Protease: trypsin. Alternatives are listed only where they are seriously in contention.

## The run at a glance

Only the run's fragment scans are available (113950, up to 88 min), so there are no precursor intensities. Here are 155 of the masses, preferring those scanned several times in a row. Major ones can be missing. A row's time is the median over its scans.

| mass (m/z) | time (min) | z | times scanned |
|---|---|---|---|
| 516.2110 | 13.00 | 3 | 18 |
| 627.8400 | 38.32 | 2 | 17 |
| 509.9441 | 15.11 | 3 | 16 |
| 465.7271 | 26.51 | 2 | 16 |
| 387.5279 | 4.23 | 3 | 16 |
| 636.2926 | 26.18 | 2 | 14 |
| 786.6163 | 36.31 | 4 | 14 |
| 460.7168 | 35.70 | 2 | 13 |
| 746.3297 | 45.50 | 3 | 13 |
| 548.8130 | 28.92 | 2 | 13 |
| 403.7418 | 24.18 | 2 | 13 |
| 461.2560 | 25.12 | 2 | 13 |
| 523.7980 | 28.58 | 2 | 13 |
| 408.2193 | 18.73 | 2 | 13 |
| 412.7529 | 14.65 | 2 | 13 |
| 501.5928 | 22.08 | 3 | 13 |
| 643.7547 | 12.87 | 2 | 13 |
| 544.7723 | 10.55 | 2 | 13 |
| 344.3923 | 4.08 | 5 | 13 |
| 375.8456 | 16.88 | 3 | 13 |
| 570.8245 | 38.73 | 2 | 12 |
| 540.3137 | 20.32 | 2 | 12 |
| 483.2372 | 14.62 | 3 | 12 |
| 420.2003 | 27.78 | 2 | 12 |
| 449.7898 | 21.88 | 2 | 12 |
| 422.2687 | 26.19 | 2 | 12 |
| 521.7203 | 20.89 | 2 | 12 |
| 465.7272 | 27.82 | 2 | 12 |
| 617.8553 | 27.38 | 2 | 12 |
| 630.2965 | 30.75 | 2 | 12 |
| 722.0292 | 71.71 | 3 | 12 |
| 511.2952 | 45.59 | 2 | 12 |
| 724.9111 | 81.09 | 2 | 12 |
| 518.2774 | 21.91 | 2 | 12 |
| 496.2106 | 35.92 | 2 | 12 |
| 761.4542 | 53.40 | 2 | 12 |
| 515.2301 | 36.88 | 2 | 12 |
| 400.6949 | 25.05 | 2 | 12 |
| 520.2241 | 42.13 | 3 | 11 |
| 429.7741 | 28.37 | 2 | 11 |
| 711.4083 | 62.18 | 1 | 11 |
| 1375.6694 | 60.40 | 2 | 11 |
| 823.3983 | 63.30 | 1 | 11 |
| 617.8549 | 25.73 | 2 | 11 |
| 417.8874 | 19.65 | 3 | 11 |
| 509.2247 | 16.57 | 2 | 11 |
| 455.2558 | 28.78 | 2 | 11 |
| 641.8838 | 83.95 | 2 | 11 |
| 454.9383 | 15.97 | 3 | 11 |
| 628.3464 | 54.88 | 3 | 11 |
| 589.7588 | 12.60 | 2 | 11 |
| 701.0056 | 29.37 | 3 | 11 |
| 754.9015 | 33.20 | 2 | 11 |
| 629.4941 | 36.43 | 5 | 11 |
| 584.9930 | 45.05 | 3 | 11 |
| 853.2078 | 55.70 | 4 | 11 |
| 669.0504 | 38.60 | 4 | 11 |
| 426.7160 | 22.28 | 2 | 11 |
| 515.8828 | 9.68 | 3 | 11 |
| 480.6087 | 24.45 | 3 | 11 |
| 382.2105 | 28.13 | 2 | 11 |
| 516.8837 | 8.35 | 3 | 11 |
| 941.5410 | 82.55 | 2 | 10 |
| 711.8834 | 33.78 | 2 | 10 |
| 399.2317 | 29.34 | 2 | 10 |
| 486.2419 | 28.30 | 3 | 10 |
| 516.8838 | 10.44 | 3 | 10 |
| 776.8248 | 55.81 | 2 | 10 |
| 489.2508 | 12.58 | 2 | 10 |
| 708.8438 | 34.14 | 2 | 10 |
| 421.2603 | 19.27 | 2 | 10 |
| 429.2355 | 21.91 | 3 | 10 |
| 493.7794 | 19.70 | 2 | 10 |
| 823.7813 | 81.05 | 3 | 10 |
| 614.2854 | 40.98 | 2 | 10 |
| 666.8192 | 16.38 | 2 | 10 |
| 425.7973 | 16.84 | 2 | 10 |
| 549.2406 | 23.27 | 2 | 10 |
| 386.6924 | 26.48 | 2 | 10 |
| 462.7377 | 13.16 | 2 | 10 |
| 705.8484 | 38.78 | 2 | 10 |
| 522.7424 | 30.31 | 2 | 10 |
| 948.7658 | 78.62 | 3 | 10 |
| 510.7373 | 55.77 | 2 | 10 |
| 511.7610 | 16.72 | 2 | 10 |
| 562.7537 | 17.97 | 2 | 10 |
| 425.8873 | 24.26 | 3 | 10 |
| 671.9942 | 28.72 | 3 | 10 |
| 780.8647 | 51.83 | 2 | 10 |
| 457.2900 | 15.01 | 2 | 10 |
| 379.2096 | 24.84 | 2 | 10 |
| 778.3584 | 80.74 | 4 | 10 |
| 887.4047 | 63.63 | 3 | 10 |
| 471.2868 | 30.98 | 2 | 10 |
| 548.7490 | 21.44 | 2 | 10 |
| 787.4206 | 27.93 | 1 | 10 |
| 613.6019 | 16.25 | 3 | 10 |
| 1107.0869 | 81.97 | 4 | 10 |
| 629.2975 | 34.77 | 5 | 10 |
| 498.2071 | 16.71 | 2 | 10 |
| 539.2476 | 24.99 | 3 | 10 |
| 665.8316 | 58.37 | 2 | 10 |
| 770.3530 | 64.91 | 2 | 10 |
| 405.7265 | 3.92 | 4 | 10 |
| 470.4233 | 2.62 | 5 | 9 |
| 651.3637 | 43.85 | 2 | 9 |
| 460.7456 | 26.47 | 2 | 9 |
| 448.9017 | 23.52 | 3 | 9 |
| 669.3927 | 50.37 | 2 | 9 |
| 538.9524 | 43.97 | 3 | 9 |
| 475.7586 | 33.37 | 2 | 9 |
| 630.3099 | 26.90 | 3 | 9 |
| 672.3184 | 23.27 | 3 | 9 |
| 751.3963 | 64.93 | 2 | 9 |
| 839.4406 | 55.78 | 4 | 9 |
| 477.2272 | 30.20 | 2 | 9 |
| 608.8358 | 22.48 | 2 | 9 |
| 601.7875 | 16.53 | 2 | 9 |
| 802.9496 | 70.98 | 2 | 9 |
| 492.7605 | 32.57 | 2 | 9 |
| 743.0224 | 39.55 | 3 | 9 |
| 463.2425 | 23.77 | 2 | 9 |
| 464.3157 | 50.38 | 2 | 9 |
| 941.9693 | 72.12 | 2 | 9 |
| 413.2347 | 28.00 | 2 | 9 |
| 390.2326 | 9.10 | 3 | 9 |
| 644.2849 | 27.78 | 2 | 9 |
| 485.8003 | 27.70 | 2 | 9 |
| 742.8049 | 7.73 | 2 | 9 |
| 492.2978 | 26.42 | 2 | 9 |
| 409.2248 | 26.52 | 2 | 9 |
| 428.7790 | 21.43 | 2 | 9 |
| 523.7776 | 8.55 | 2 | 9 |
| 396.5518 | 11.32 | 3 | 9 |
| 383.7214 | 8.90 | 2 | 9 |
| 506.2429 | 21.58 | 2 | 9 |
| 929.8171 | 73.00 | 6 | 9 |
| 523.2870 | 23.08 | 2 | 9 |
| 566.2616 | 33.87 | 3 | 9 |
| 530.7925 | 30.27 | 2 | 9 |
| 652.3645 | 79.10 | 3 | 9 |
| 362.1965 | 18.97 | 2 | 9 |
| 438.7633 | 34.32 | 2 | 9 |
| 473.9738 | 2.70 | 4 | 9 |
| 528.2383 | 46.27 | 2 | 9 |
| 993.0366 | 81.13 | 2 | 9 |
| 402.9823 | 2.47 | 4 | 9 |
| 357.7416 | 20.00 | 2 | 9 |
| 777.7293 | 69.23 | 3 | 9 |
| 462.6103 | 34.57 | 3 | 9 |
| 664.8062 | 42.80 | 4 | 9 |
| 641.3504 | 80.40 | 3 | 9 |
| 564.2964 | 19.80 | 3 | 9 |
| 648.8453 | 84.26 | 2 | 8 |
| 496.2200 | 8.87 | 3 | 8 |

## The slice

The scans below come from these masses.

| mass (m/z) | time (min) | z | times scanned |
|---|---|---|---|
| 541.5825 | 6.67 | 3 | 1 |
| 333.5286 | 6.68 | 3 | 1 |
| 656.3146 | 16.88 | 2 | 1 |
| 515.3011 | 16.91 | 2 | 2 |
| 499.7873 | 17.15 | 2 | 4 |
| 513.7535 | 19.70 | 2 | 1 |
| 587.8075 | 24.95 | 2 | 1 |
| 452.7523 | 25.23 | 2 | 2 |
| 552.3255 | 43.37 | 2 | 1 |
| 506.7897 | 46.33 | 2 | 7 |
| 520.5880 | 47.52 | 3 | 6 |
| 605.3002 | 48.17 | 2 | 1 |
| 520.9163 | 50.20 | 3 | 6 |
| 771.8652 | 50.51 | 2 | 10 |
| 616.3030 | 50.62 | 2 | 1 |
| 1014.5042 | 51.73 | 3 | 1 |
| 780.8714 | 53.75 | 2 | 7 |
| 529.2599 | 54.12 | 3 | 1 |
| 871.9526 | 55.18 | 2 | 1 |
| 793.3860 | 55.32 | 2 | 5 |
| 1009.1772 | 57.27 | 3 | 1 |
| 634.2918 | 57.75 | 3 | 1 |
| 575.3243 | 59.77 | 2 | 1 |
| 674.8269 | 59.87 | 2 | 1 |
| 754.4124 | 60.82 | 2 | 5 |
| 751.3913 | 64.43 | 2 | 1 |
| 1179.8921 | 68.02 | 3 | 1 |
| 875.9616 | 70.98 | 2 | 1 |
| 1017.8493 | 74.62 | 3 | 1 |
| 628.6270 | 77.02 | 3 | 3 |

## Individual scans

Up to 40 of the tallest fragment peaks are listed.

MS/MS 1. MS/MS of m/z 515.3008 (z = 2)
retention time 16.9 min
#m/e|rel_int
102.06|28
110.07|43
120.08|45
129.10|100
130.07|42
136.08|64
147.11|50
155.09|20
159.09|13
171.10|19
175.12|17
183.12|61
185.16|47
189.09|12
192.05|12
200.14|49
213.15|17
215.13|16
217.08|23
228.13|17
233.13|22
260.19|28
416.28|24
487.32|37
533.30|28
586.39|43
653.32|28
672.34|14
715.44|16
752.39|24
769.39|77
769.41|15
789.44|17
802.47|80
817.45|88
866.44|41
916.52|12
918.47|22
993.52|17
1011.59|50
Leading candidate: QVSEVAGVLK
Reliability: very strong, 99%
Marked peaks: y8 = 802.47, y1 = 147.11, a2 = 200.14, y6 = 586.39, b9-NH3 = 866.44, y5 = 487.32, y2 = 260.19, immonium E = 102.06, b7-H2O = 653.32, b8-H2O = 752.39, y4 = 416.28, b2 = 228.13, y7 = 715.44

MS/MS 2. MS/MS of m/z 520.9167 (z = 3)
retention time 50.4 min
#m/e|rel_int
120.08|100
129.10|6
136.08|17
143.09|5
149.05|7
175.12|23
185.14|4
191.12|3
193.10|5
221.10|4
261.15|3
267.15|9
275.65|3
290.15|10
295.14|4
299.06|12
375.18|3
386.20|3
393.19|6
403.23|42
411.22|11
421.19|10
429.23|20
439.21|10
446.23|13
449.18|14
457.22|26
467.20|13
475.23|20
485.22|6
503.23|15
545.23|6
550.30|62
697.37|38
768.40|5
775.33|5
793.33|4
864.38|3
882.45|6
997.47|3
Leading candidate: LGYETN(+0.98)GGAFFLDR
Reliability: very strong, 98%
Marked peaks: immonium F = 120.08, y4 = 550.30, y3 = 403.23, y5 = 697.37, y1 = 175.12, immonium Y = 136.08, y2 = 290.15, y8 = 882.45, b8-H2O = 775.33, y6 = 768.40, b8 = 793.33, internal FF = 295.14, y3-NH3 = 386.20, y9 = 997.47, y4 2+ = 275.65, b9 = 864.38

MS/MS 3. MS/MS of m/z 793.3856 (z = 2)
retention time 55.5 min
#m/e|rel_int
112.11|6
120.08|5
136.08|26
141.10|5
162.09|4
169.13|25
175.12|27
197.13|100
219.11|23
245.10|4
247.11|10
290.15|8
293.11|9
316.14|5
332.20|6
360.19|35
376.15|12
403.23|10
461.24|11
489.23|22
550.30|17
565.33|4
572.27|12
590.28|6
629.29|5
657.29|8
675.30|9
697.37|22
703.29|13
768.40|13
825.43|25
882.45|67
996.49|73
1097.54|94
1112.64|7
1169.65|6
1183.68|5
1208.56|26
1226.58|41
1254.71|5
Compared with scan 2, the neutral mass is about 25.03 Da heavier. The peaks in common include that scan's y1, y2, y3, y4, y5, y6 and y8.
Leading candidate: (+26.02)-LGYETNGGAFFLDR
Reliability: strong, 90%
Marked peaks: b2 = 197.13, y10 = 1097.54, y9 = 996.49, y8 = 882.45, y11 = 1226.58, b3 = 360.19, y1 = 175.12, y11-H2O = 1208.56, immonium Y = 136.08, y7 = 825.43, a2 = 169.13, internal AF = 219.11, y5 = 697.37, b4 = 489.23, y4 = 550.30, y6 = 768.40, b5-H2O = 572.27, a4 = 461.24, y3 = 403.23, internal YE = 293.11, y2 = 290.15, b5 = 590.28, a3 = 332.20, immonium F = 120.08

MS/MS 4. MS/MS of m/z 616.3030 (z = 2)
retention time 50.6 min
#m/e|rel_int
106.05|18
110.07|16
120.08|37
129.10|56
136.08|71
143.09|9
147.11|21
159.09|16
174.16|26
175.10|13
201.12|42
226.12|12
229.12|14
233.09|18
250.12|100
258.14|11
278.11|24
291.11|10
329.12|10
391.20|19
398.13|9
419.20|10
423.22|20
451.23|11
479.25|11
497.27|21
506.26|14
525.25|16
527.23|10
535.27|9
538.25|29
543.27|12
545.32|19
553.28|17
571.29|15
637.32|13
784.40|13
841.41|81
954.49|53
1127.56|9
Leading candidate: NYLGFVDFEK
Reliability: very strong, 99%
Marked peaks: a2 = 250.12, y7 = 841.41, immonium Y = 136.08, y8 = 954.49, immonium F = 120.08, y4 = 538.25, b2 = 278.11, y3 = 423.22, b3 = 391.20, y5 = 637.32, y6 = 784.40

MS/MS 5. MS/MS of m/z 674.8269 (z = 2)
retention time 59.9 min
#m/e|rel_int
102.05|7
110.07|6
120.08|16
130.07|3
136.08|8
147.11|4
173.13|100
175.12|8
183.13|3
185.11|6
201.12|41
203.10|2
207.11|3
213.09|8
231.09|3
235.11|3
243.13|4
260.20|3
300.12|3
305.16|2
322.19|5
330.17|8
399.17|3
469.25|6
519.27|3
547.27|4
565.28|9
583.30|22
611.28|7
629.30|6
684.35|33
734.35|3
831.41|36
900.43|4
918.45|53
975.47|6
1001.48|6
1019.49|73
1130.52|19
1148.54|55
Leading candidate: SLETSFTNFFR
Reliability: strong, 90%
Marked peaks: a2 = 173.13, y8 = 1019.49, y9 = 1148.54, y7 = 918.45, b2 = 201.12, y6 = 831.41, y5 = 684.35, y4 = 583.30, y9-H2O = 1130.52, immonium F = 120.08, y1 = 175.12, b3 = 330.17, immonium E = 102.05, y8-H2O = 1001.48, y3 = 469.25, y2 = 322.19, internal LE = 243.13, y7-H2O = 900.43, internal SF-CO = 207.11, internal SF = 235.11, y2-NH3 = 305.16

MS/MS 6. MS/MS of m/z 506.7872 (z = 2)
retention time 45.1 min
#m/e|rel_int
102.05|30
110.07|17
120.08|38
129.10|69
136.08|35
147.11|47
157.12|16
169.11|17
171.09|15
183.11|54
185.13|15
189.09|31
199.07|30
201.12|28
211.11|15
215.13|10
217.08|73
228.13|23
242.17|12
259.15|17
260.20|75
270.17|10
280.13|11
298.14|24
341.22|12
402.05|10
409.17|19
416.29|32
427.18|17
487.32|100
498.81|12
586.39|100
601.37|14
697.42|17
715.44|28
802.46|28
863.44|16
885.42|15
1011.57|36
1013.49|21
Against scan 1, this peptide measures about 17.03 Da lighter. Recurring here: scan 1's y1, y2, y4, y5, y6, y7 and y8. Shifted by that mass: that scan's b2 to 211.11.
Leading candidate: (-17.03)-QVSEVAGVLK
Reliability: very strong, 99%
Marked peaks: y6 = 586.39, y5 = 487.32, y2 = 260.20, internal SE = 217.08, y1-H2O = 129.10, a2 = 183.11, y1 = 147.11, y4 = 416.29, internal SE-CO = 189.09, internal SE-H2O = 199.07, immonium E = 102.05, y8 = 802.46, y7 = 715.44, b3 = 298.14, internal VAG = 228.13, b4-H2O = 409.17, b4 = 427.18, y7-H2O = 697.42, b2 = 211.11, internal AGVL = 341.22, b3-H2O = 280.13

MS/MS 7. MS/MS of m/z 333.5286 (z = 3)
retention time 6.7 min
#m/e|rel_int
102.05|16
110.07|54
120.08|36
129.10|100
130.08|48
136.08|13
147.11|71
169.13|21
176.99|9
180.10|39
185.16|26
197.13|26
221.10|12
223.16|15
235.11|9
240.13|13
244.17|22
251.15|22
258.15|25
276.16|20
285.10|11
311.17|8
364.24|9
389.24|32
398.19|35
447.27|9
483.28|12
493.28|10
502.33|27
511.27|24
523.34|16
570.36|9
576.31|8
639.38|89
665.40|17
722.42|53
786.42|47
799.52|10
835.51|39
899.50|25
Leading candidate: VLM(+15.99)HIIEK
Reliability: very strong, 99%
Marked peaks: y5 = 639.38, y1 = 147.11, immonium H = 110.07, y6-CH4SO = 722.42, y6 = 786.42, y7-CH4SO = 835.51, internal LM(+15.99)H = 398.19, y3 = 389.24, y4 = 502.33, a2 = 185.16, y2-H2O = 258.15, y7 = 899.50, internal LM(+15.99)HI = 511.27, y2 = 276.16, immonium E = 102.05, internal HIIE = 493.28, internal HII = 364.24

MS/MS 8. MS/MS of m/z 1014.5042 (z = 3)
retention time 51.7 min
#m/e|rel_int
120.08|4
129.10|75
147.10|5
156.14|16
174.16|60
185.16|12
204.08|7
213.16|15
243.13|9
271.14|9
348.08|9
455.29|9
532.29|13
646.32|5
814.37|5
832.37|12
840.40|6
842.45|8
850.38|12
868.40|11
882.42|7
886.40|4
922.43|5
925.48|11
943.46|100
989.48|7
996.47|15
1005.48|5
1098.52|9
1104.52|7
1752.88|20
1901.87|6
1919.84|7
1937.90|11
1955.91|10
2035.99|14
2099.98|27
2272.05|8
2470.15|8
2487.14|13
Leading candidate: VIIEVN(+0.98)TATPSFEGLHDIDM(+15.99)PVNPPYR
Reliability: weak, 50%
Close rivals: VIIEVNTATPSFEGLHDIDM(+15.99)PVNPPYR with an M+1 precursor - weak, 40%
Marked peaks under the best match: y18 = 2099.98, b2 = 213.16, b19-NH3 = 2035.99, y4 = 532.29, a2 = 185.16, b9-NH3 = 925.48, b4 = 455.29, y22-H2O = 2470.15, y7 = 842.45, y20 = 2272.05, y8 = 989.48, y9 = 1104.52, y5 = 646.32, immonium F = 120.08

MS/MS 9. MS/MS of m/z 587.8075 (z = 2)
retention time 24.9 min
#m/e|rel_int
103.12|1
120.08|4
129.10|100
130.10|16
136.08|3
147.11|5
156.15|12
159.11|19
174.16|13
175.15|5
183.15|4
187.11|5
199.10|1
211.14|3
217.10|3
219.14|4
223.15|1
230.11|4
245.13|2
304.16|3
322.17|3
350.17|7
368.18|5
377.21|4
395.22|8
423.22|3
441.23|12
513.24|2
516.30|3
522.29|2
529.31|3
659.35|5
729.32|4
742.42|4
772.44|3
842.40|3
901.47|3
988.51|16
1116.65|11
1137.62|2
Leading candidate: SVSEIHDFLK
Reliability: strong, 95%
Marked peaks: y1-H2O = 129.10, a2 = 159.11, y8 = 988.51, b2 = 187.11, y5 = 659.35, y1 = 147.11, immonium F = 120.08, y6 = 772.44, y4 = 522.29, internal IHDF = 513.24

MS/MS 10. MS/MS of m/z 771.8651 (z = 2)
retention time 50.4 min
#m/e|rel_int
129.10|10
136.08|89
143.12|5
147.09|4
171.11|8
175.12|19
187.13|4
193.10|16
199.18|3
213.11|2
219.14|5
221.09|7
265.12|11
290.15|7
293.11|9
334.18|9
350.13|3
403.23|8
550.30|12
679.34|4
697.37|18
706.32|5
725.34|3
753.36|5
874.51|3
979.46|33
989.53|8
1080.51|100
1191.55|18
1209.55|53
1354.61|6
Relative to scan 2, this peptide measures about 18.01 Da lighter. The peaks in common include that scan's y1, y2, y3, y4 and y5. Shifted by that mass: scan 2's y9 to 979.46.
Leading candidate: LGYETN(-17.03)GGAFFLDR
Reliability: moderate, 70%
Marked peaks: y10 = 1080.51, immonium Y = 136.08, y11 = 1209.55, y9 = 979.46, y1 = 175.12, y11-H2O = 1191.55, y5 = 697.37, internal GY-CO = 193.10, y4 = 550.30, internal YE-CO = 265.12, internal YE = 293.11, b3 = 334.18, b2 = 171.11, y3 = 403.23, internal GY = 221.09, y2 = 290.15, y12-H2O = 1354.61, y13-H2O 2+ = 706.32, a2 = 143.12, internal GYE = 350.13

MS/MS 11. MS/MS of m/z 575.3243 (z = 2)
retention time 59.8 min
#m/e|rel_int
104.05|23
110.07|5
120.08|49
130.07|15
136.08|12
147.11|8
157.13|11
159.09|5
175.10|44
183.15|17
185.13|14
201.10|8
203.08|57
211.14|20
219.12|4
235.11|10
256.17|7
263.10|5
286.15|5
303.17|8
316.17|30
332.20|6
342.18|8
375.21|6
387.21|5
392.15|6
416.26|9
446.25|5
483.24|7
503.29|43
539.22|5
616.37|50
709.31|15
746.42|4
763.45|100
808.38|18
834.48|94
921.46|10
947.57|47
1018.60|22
Leading candidate: MALAFLSLGAR
Reliability: very strong, 99%
Marked peaks: y7 = 763.45, y8 = 834.48, b2 = 203.08, y6 = 616.37, immonium F = 120.08, y9 = 947.57, y5 = 503.29, b3 = 316.17, immonium M = 104.05, y10 = 1018.60, y4 = 416.26, internal ALA = 256.17, internal LAF = 332.20, y3-NH3 = 286.15, b4 = 387.21, y7-NH3 = 746.42

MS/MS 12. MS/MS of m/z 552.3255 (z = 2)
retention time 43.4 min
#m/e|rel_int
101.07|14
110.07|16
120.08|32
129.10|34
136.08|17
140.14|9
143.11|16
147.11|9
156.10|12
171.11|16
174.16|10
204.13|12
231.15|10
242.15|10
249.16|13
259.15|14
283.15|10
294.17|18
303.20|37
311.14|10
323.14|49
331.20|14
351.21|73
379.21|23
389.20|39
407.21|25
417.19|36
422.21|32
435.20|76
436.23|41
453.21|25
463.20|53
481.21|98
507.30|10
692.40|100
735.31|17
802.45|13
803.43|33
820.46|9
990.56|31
Leading candidate: IGIQPTSIFK
Reliability: very strong, 99%
Marked peaks: y6 = 692.40, y1-H2O = 129.10, y7-NH3 = 803.43, immonium F = 120.08, y9 = 990.56, b2 = 171.11, immonium Q = 101.07, y7-H2O = 802.45, y1 = 147.11, y7 = 820.46

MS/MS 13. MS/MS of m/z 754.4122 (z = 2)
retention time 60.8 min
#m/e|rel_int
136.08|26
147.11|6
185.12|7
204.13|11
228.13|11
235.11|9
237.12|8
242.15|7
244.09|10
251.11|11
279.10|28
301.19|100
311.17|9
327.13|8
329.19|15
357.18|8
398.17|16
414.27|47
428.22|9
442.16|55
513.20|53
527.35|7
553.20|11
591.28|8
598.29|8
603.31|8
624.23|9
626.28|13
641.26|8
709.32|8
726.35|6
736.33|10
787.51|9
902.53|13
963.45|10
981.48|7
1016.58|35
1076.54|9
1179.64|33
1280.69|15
Leading candidate: GGLTYNDFLILPGK
Reliability: very strong, 99%
Marked peaks: y3 = 301.19, y4 = 414.27, y9 = 1016.58, y10 = 1179.64, immonium Y = 136.08, b4 = 329.19, y11 = 1280.69, y8 = 902.53, b3 = 228.13, y2 = 204.13, b9-H2O = 963.45, b10-H2O = 1076.54, b4-H2O = 311.17, y7 = 787.51, y5 = 527.35, b9 = 981.48, y1 = 147.11

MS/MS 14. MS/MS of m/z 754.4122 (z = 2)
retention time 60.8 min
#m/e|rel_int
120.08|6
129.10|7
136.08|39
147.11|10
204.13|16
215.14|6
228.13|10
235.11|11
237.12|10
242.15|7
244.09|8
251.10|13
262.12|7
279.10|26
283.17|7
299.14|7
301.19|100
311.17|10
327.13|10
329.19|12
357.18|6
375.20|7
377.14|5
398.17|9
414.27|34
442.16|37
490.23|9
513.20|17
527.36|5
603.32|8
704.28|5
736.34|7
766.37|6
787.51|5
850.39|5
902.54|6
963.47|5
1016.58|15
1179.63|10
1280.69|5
The same precursor as scan 13 and at about the same time. Shared peaks include scan 13's y3, y4, y5, y7, y8, y9, y10 and y11.
Leading candidate: GGLTYNDFLILPGK
Reliability: very strong, 99%
Marked peaks: y3 = 301.19, immonium Y = 136.08, y4 = 414.27, y2 = 204.13, y9 = 1016.58, b4 = 329.19, b4-H2O = 311.17, y10 = 1179.63, b3 = 228.13, y1 = 147.11, y1-H2O = 129.10, immonium F = 120.08, internal LT = 215.14, y8 = 902.54, b7-NH3 = 704.28, b9-H2O = 963.47, y5 = 527.36, y7 = 787.51, y11 = 1280.69

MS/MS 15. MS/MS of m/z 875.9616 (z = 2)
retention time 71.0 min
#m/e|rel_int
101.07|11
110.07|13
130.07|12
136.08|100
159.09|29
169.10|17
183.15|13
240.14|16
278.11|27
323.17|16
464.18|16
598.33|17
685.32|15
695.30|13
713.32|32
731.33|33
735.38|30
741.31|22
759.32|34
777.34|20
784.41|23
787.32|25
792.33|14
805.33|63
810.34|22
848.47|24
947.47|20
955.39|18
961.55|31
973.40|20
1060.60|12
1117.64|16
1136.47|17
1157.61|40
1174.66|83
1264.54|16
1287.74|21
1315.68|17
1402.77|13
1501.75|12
Leading candidate: YNADIGGVILGFENLR
Reliability: very strong, 99%
Marked peaks: immonium Y = 136.08, y11 = 1174.66, y11-NH3 = 1157.61, y8 = 961.55, y6 = 735.38, b2 = 278.11, y7 = 848.47, y12 = 1287.74, y10 = 1117.64, b4 = 464.18, y13 = 1402.77, y9 = 1060.60
Probable co-eluting peptide: EEDWHLYYQYNPAATIWGTPLYWGHAVSK [z=4] - y6 = 598.33, y7 = 784.41, b6 = 810.34, y8 = 947.47, b7 = 973.40, b8 = 1136.47, b9 = 1264.54, y12 = 1315.68, y13 = 1501.75

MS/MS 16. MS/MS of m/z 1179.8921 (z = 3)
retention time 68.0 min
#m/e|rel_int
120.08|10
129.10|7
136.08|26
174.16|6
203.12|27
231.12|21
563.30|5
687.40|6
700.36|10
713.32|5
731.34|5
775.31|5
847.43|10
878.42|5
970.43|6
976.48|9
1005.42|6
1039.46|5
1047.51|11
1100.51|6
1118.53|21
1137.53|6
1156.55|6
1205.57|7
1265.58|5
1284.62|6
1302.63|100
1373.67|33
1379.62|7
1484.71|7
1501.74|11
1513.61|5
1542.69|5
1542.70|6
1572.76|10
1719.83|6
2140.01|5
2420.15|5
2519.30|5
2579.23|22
Leading candidate: MVLSGEGSDEIFGGYLYFAQAPSAAEFHTESVK
Reliability: very strong, 99%
Marked peaks: y12 = 1302.63, y13 = 1373.67, a2 = 203.12, immonium Y = 136.08, y10 = 1118.53, b2 = 231.12, y14 = 1501.74, y9 = 1047.51, y15 = 1572.76, y6 = 700.36, immonium F = 120.08, y7 = 847.43, y8 = 976.48, y14-NH3 = 1484.71, y11 = 1205.57, b14 = 1379.62, y1-H2O = 129.10, b11-H2O = 1100.51, y12-H2O = 1284.62, y16 = 1719.83, b10 = 1005.42, b15 = 1542.69, b23 = 2420.15, y5 = 563.30, b12 = 1265.58

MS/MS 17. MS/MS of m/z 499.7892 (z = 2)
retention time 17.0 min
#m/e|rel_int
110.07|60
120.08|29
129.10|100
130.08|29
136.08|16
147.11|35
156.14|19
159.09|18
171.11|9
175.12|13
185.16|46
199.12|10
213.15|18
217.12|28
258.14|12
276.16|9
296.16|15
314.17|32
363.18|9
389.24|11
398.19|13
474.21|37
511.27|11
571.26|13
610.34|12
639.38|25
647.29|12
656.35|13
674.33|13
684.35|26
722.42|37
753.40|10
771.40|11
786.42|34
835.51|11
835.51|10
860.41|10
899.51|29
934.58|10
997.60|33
Same neutral mass as scan 7, in a different charge state, but 10 min later. The peaks in common include scan 7's y1, y2, y3, y5, y6 and y7.
Leading candidate: VLM(+15.99)HIIEK
Reliability: very strong, 99%
Marked peaks: immonium H = 110.07, y6-CH4SO = 722.42, y1 = 147.11, y6 = 786.42, y7 = 899.51, y5 = 639.38, internal LM(+15.99)H = 398.19, b5 = 610.34, y2-H2O = 258.14, y7-CH4SO = 835.51, internal LM(+15.99)HI = 511.27, y3 = 389.24, y2 = 276.16

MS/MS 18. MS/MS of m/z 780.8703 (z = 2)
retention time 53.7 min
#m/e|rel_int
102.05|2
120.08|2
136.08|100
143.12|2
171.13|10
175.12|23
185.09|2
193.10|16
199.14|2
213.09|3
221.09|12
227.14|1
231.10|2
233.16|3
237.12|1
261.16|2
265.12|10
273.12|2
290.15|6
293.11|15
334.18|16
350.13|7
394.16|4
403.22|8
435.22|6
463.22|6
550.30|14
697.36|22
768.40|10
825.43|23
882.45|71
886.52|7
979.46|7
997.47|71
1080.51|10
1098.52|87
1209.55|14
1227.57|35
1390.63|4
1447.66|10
The same neutral mass as scan 2, at another charge, but 3 min later. Shared peaks include scan 2's y1, y2, y4, y5, y6, y8 and y9.
Leading candidate: LGYETN(+0.98)GGAFFLDR
Reliability: very strong, 99%
Marked peaks: immonium Y = 136.08, y10 = 1098.52, y8 = 882.45, y9 = 997.47, y11 = 1227.57, y7 = 825.43, y1 = 175.12, y5 = 697.36, internal GY-CO = 193.10, b3 = 334.18, internal YE = 293.11, y11-H2O = 1209.55, y4 = 550.30, internal GY = 221.09, internal YE-CO = 265.12, y6 = 768.40, y13 = 1447.66, y10-H2O = 1080.51, internal GYE = 350.13, y9-H2O = 979.46, y2 = 290.15, a4 = 435.22, b4 = 463.22, internal YET = 394.16, y12 = 1390.63, internal ET-H2O = 213.09, internal FL-CO = 233.16, internal FL = 261.16, immonium F = 120.08, a2 = 143.12, internal ET = 231.10, immonium E = 102.05, y2-NH3 = 273.12

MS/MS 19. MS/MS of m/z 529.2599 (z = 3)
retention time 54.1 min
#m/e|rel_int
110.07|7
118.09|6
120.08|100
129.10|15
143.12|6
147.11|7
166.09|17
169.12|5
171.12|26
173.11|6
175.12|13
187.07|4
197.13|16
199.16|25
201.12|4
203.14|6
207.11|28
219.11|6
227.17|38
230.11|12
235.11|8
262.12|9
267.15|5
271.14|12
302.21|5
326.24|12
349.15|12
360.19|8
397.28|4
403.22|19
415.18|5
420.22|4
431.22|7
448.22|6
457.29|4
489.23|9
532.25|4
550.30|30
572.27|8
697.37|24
The same neutral mass as scan 3, in a different charge state. Recurring here: scan 3's b2, b3, b4, y1, y3, y4 and y5.
Leading candidate: (+26.02)-LGYETNGGAFFLDR
Reliability: strong, 85%
Marked peaks: immonium F = 120.08, y4 = 550.30, y5 = 697.37, y3 = 403.22, b2 = 197.13, y1 = 175.12, b4 = 489.23, b3 = 360.19, b5-H2O = 572.27, internal AF = 219.11

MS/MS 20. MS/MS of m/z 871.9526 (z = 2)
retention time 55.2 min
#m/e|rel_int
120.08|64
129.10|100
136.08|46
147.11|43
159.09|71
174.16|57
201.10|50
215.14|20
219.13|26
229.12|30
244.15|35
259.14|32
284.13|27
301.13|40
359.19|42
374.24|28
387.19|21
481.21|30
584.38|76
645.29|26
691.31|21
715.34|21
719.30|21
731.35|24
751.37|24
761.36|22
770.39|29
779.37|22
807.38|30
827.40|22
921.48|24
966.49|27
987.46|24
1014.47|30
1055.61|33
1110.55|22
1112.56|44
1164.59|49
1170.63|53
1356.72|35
Leading candidate: TN(+0.98)GLWDDAIATPIVQK
Reliability: moderate, 80%
Marked peaks: y5 = 584.38, immonium W = 159.09, y11 = 1170.63, a4 = 359.19, y12 = 1356.72, y10 = 1055.61, y3 = 374.24, b9 = 987.46, b4 = 387.19

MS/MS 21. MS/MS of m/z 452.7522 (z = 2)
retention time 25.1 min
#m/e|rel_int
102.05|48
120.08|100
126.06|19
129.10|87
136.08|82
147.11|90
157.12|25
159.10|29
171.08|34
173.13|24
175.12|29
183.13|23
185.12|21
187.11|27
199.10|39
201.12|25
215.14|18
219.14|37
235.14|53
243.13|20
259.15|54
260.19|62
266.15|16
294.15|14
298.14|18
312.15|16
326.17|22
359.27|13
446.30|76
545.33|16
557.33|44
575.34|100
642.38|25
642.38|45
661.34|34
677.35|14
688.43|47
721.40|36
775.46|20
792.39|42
Leading candidate: ESLESVLK
Reliability: very strong, 99%
Marked peaks: y5 = 575.34, y1 = 147.11, y4 = 446.30, y2 = 260.19, a1 = 102.05, y6 = 688.43, y5-H2O = 557.33, y7 = 775.46, y4-NH3 2+ = 215.14, b3-H2O = 312.15, y3 = 359.27

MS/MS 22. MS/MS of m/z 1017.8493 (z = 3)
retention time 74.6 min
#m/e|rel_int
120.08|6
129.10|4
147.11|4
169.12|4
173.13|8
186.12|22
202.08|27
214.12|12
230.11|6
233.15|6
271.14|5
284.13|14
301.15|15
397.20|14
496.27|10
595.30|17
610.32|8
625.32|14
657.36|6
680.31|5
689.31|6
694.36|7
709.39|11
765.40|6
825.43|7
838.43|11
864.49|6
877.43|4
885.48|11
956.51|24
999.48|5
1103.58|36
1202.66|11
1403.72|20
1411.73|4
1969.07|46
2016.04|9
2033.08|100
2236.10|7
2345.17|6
Leading candidate: TQTVLYPDALGFMTTGDYLVVAVPHGER with an M+1 precursor
Reliability: strong, 90%
Marked peaks: y5 = 595.30, y6 = 694.36, y22 = 2345.17, y7 = 765.40, immonium F = 120.08, b2 = 230.11, y8 = 864.49, y13 = 1411.73

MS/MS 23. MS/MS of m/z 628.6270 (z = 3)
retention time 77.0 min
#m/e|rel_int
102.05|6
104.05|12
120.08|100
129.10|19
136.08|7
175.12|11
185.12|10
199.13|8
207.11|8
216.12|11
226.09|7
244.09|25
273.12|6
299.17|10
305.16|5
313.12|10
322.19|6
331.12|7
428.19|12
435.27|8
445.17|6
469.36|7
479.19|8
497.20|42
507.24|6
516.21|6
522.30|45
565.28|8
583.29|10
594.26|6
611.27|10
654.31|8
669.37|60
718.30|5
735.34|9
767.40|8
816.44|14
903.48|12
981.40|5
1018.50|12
Leading candidate: SKFENEMDSFFSLFR
Reliability: very strong, 99%
Marked peaks: immonium F = 120.08, y5 = 669.37, y4 = 522.30, internal DSFF = 497.20, internal EN = 244.09, y6 = 816.44, immonium M = 104.05, y8 = 1018.50, y7 = 903.48, y1 = 175.12, b6 = 735.34, y3 = 435.27, immonium E = 102.05, y2 = 322.19, b6-NH3 = 718.30, y2-NH3 = 305.16, b8 = 981.40

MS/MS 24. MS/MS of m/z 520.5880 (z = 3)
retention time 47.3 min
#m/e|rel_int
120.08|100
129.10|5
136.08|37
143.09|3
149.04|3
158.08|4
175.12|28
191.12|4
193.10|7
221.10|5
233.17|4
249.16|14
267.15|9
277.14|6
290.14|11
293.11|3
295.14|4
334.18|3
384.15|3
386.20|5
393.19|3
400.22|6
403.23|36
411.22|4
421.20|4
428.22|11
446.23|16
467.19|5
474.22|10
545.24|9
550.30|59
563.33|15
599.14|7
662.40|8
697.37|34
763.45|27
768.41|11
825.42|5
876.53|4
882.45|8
Against scan 18, this peptide measures about 0.98 Da lighter. Recurring here: scan 18's b3, y1, y2, y4, y5, y6, y7 and y8.
Leading candidate: LGYETNGGAFFLDR
Reliability: very strong, 99%
Marked peaks: immonium F = 120.08, y4 = 550.30, immonium Y = 136.08, y3 = 403.23, y5 = 697.37, y1 = 175.12, y6 = 768.41, y2 = 290.14, internal FF-CO = 267.15, y8 = 882.45, y7 = 825.42, y3-NH3 = 386.20, internal FF = 295.14, b3 = 334.18, internal YE = 293.11

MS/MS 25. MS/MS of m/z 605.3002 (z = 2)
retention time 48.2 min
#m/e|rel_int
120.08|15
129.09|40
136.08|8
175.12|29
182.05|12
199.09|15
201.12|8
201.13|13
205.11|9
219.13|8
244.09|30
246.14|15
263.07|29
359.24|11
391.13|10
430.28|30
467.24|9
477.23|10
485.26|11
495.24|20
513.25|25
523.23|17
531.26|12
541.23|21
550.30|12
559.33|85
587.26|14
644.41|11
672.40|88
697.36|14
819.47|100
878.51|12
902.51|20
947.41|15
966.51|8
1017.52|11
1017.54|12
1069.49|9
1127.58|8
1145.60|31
Leading candidate: GADM(+15.99)FIEALAR
Reliability: very strong, 99%
Marked peaks: y7 = 819.47, y6 = 672.40, y5 = 559.33, y4 = 430.28, b3 = 244.09, y1 = 175.12, internal DM(+15.99) = 263.07, y8-CH4SO = 902.51, immonium F = 120.08, y9-CH4SO = 1017.54, y3 = 359.24, b4 = 391.13, y8 = 966.51

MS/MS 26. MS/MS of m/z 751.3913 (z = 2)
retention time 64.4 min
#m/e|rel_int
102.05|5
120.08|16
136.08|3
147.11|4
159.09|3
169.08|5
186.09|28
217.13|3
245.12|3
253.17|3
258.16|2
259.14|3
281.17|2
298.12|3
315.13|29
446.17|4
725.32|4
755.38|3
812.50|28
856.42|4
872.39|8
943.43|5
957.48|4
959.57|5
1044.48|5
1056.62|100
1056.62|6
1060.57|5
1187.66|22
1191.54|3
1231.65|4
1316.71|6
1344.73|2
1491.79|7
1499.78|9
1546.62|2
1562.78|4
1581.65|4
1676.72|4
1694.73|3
Leading candidate: not identified

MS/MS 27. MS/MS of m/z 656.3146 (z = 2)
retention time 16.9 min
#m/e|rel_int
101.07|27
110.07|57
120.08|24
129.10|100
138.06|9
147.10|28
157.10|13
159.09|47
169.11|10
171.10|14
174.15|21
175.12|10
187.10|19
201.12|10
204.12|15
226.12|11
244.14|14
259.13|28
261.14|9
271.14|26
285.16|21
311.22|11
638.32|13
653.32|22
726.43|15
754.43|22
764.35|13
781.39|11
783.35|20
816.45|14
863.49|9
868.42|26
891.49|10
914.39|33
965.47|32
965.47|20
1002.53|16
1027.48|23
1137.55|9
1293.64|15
Leading candidate: VGQLMEEYTNK
Reliability: strong, 90%
Marked peaks: y7 = 914.39, immonium Q = 101.07, y8 = 1027.48, b3 = 285.16, y6 = 783.35, b2 = 157.10

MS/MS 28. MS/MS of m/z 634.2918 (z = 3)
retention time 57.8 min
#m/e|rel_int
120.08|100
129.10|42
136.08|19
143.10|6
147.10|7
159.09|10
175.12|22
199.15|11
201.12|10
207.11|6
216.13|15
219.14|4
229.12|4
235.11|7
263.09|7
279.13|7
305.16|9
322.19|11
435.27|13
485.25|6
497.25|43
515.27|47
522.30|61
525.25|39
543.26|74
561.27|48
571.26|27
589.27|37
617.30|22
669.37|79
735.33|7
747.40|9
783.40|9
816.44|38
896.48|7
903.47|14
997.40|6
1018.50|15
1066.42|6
Leading candidate: SKFENEM(+15.99)DSFFSLFR with an M+1 precursor
Reliability: very strong, 99%
Marked peaks: immonium F = 120.08, y5 = 669.37, y4 = 522.30, y6 = 816.44, b5-NH3 = 589.27, y1 = 175.12, y8 = 1018.50, y7 = 903.47, y3 = 435.27, y2 = 322.19, internal SL = 201.12, y2-NH3 = 305.16, b6 = 735.33, internal SF = 235.11, internal SF-CO = 207.11, b8 = 997.40, b9-H2O = 1066.42

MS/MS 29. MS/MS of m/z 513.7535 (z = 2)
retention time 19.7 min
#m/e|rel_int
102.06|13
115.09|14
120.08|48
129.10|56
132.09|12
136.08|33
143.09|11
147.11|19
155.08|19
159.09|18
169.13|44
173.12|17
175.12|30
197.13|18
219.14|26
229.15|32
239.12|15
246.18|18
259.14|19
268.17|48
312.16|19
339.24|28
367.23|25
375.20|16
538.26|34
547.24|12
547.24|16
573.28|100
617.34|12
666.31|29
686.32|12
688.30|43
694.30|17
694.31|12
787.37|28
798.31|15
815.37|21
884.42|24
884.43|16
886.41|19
Leading candidate: AAPVDPWDR
Reliability: very strong, 99%
Marked peaks: y4 = 573.28, internal APV = 268.17, y5 = 688.30, y1 = 175.12, y6 = 787.37, internal PVD = 312.16, immonium W = 159.09, y7 = 884.43, a2 = 115.09
Probable co-eluting peptide: WIRDDEALYAER [z=3] - y3 = 375.20, y4 = 538.26, b5 = 686.32, b6 = 815.37, b7 = 886.41

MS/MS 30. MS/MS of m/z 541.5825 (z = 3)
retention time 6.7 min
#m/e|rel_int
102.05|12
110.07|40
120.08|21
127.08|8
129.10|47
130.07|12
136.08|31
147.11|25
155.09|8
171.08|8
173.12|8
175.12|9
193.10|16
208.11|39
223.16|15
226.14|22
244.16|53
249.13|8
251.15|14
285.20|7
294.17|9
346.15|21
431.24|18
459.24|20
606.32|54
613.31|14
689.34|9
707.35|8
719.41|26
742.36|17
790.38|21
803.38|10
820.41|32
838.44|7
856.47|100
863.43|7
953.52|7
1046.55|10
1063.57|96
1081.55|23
Leading candidate: EAEYIDEEEPNKR with an M+1 precursor
Reliability: very weak, 25%
Close rivals: NFATSNKMDMTFSK with an M+1 precursor - very weak, 25%
Marked peaks under the best match: immonium Y = 136.08, a1 = 102.05, y1 = 175.12

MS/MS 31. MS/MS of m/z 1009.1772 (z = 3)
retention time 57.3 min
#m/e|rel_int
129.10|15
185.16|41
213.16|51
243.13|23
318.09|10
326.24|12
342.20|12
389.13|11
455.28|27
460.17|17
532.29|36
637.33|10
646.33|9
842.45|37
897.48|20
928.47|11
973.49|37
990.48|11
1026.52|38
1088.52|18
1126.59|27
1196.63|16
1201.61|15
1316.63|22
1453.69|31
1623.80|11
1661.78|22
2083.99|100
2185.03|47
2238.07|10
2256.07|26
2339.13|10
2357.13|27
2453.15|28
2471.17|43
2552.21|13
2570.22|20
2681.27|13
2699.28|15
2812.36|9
Leading candidate: VIIEVNTATPSFEGLHDIDMPVNPPYR with an M+1 precursor
Reliability: very strong, 99%
Marked peaks: y18 = 2083.99, b2 = 213.16, y19 = 2185.03, y22 = 2471.17, b19 2+ = 1026.52, y8 = 973.49, y7 = 842.45, y4 = 532.29, y12 = 1453.69, y22-H2O = 2453.15, b4 = 455.28, y21 = 2357.13, y20 = 2256.07, internal IE = 243.13, y11 = 1316.63, y23 = 2570.22, y9 = 1088.52, y24 = 2699.28, y10 = 1201.61, y24-H2O = 2681.27, y23-H2O = 2552.21, internal IEV = 342.20, b3 = 326.24, y14 = 1623.80, y21-H2O = 2339.13, y20-H2O = 2238.07, y25 = 2812.36, y5 = 646.33

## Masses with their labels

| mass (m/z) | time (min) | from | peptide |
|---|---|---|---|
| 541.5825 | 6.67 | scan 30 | EAEYIDEEEPNKR with an M+1 precursor (only a guess) |
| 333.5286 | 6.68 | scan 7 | VLM(+15.99)HIIEK |
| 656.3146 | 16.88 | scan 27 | VGQLMEEYTNK |
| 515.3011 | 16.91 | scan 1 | QVSEVAGVLK |
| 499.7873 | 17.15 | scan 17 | VLM(+15.99)HIIEK |
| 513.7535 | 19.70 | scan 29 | AAPVDPWDR |
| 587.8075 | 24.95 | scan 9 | SVSEIHDFLK |
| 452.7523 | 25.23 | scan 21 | ESLESVLK |
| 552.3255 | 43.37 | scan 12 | IGIQPTSIFK |
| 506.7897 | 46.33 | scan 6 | (-17.03)-QVSEVAGVLK |
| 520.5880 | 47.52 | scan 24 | LGYETNGGAFFLDR |
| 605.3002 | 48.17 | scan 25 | GADM(+15.99)FIEALAR |
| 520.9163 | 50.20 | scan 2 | LGYETN(+0.98)GGAFFLDR |
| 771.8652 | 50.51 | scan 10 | LGYETN(-17.03)GGAFFLDR (uncertain) |
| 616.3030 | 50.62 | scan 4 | NYLGFVDFEK |
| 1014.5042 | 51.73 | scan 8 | VIIEVN(+0.98)TATPSFEGLHDIDM(+15.99)PVNPPYR (uncertain) |
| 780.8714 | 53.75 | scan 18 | LGYETN(+0.98)GGAFFLDR |
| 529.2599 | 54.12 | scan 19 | (+26.02)-LGYETNGGAFFLDR |
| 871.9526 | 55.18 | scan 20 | TN(+0.98)GLWDDAIATPIVQK (uncertain) |
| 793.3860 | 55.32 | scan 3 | (+26.02)-LGYETNGGAFFLDR |
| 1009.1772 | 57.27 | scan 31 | VIIEVNTATPSFEGLHDIDMPVNPPYR with an M+1 precursor |
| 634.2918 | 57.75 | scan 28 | SKFENEM(+15.99)DSFFSLFR with an M+1 precursor |
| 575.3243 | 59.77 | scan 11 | MALAFLSLGAR |
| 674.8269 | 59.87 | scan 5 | SLETSFTNFFR |
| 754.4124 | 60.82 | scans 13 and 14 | GGLTYNDFLILPGK |
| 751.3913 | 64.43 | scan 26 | unassigned |
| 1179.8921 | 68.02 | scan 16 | MVLSGEGSDEIFGGYLYFAQAPSAAEFHTESVK |
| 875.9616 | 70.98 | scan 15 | YNADIGGVILGFENLR |
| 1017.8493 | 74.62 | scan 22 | TQTVLYPDALGFMTTGDYLVVAVPHGER with an M+1 precursor |
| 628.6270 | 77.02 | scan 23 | SKFENEMDSFFSLFR |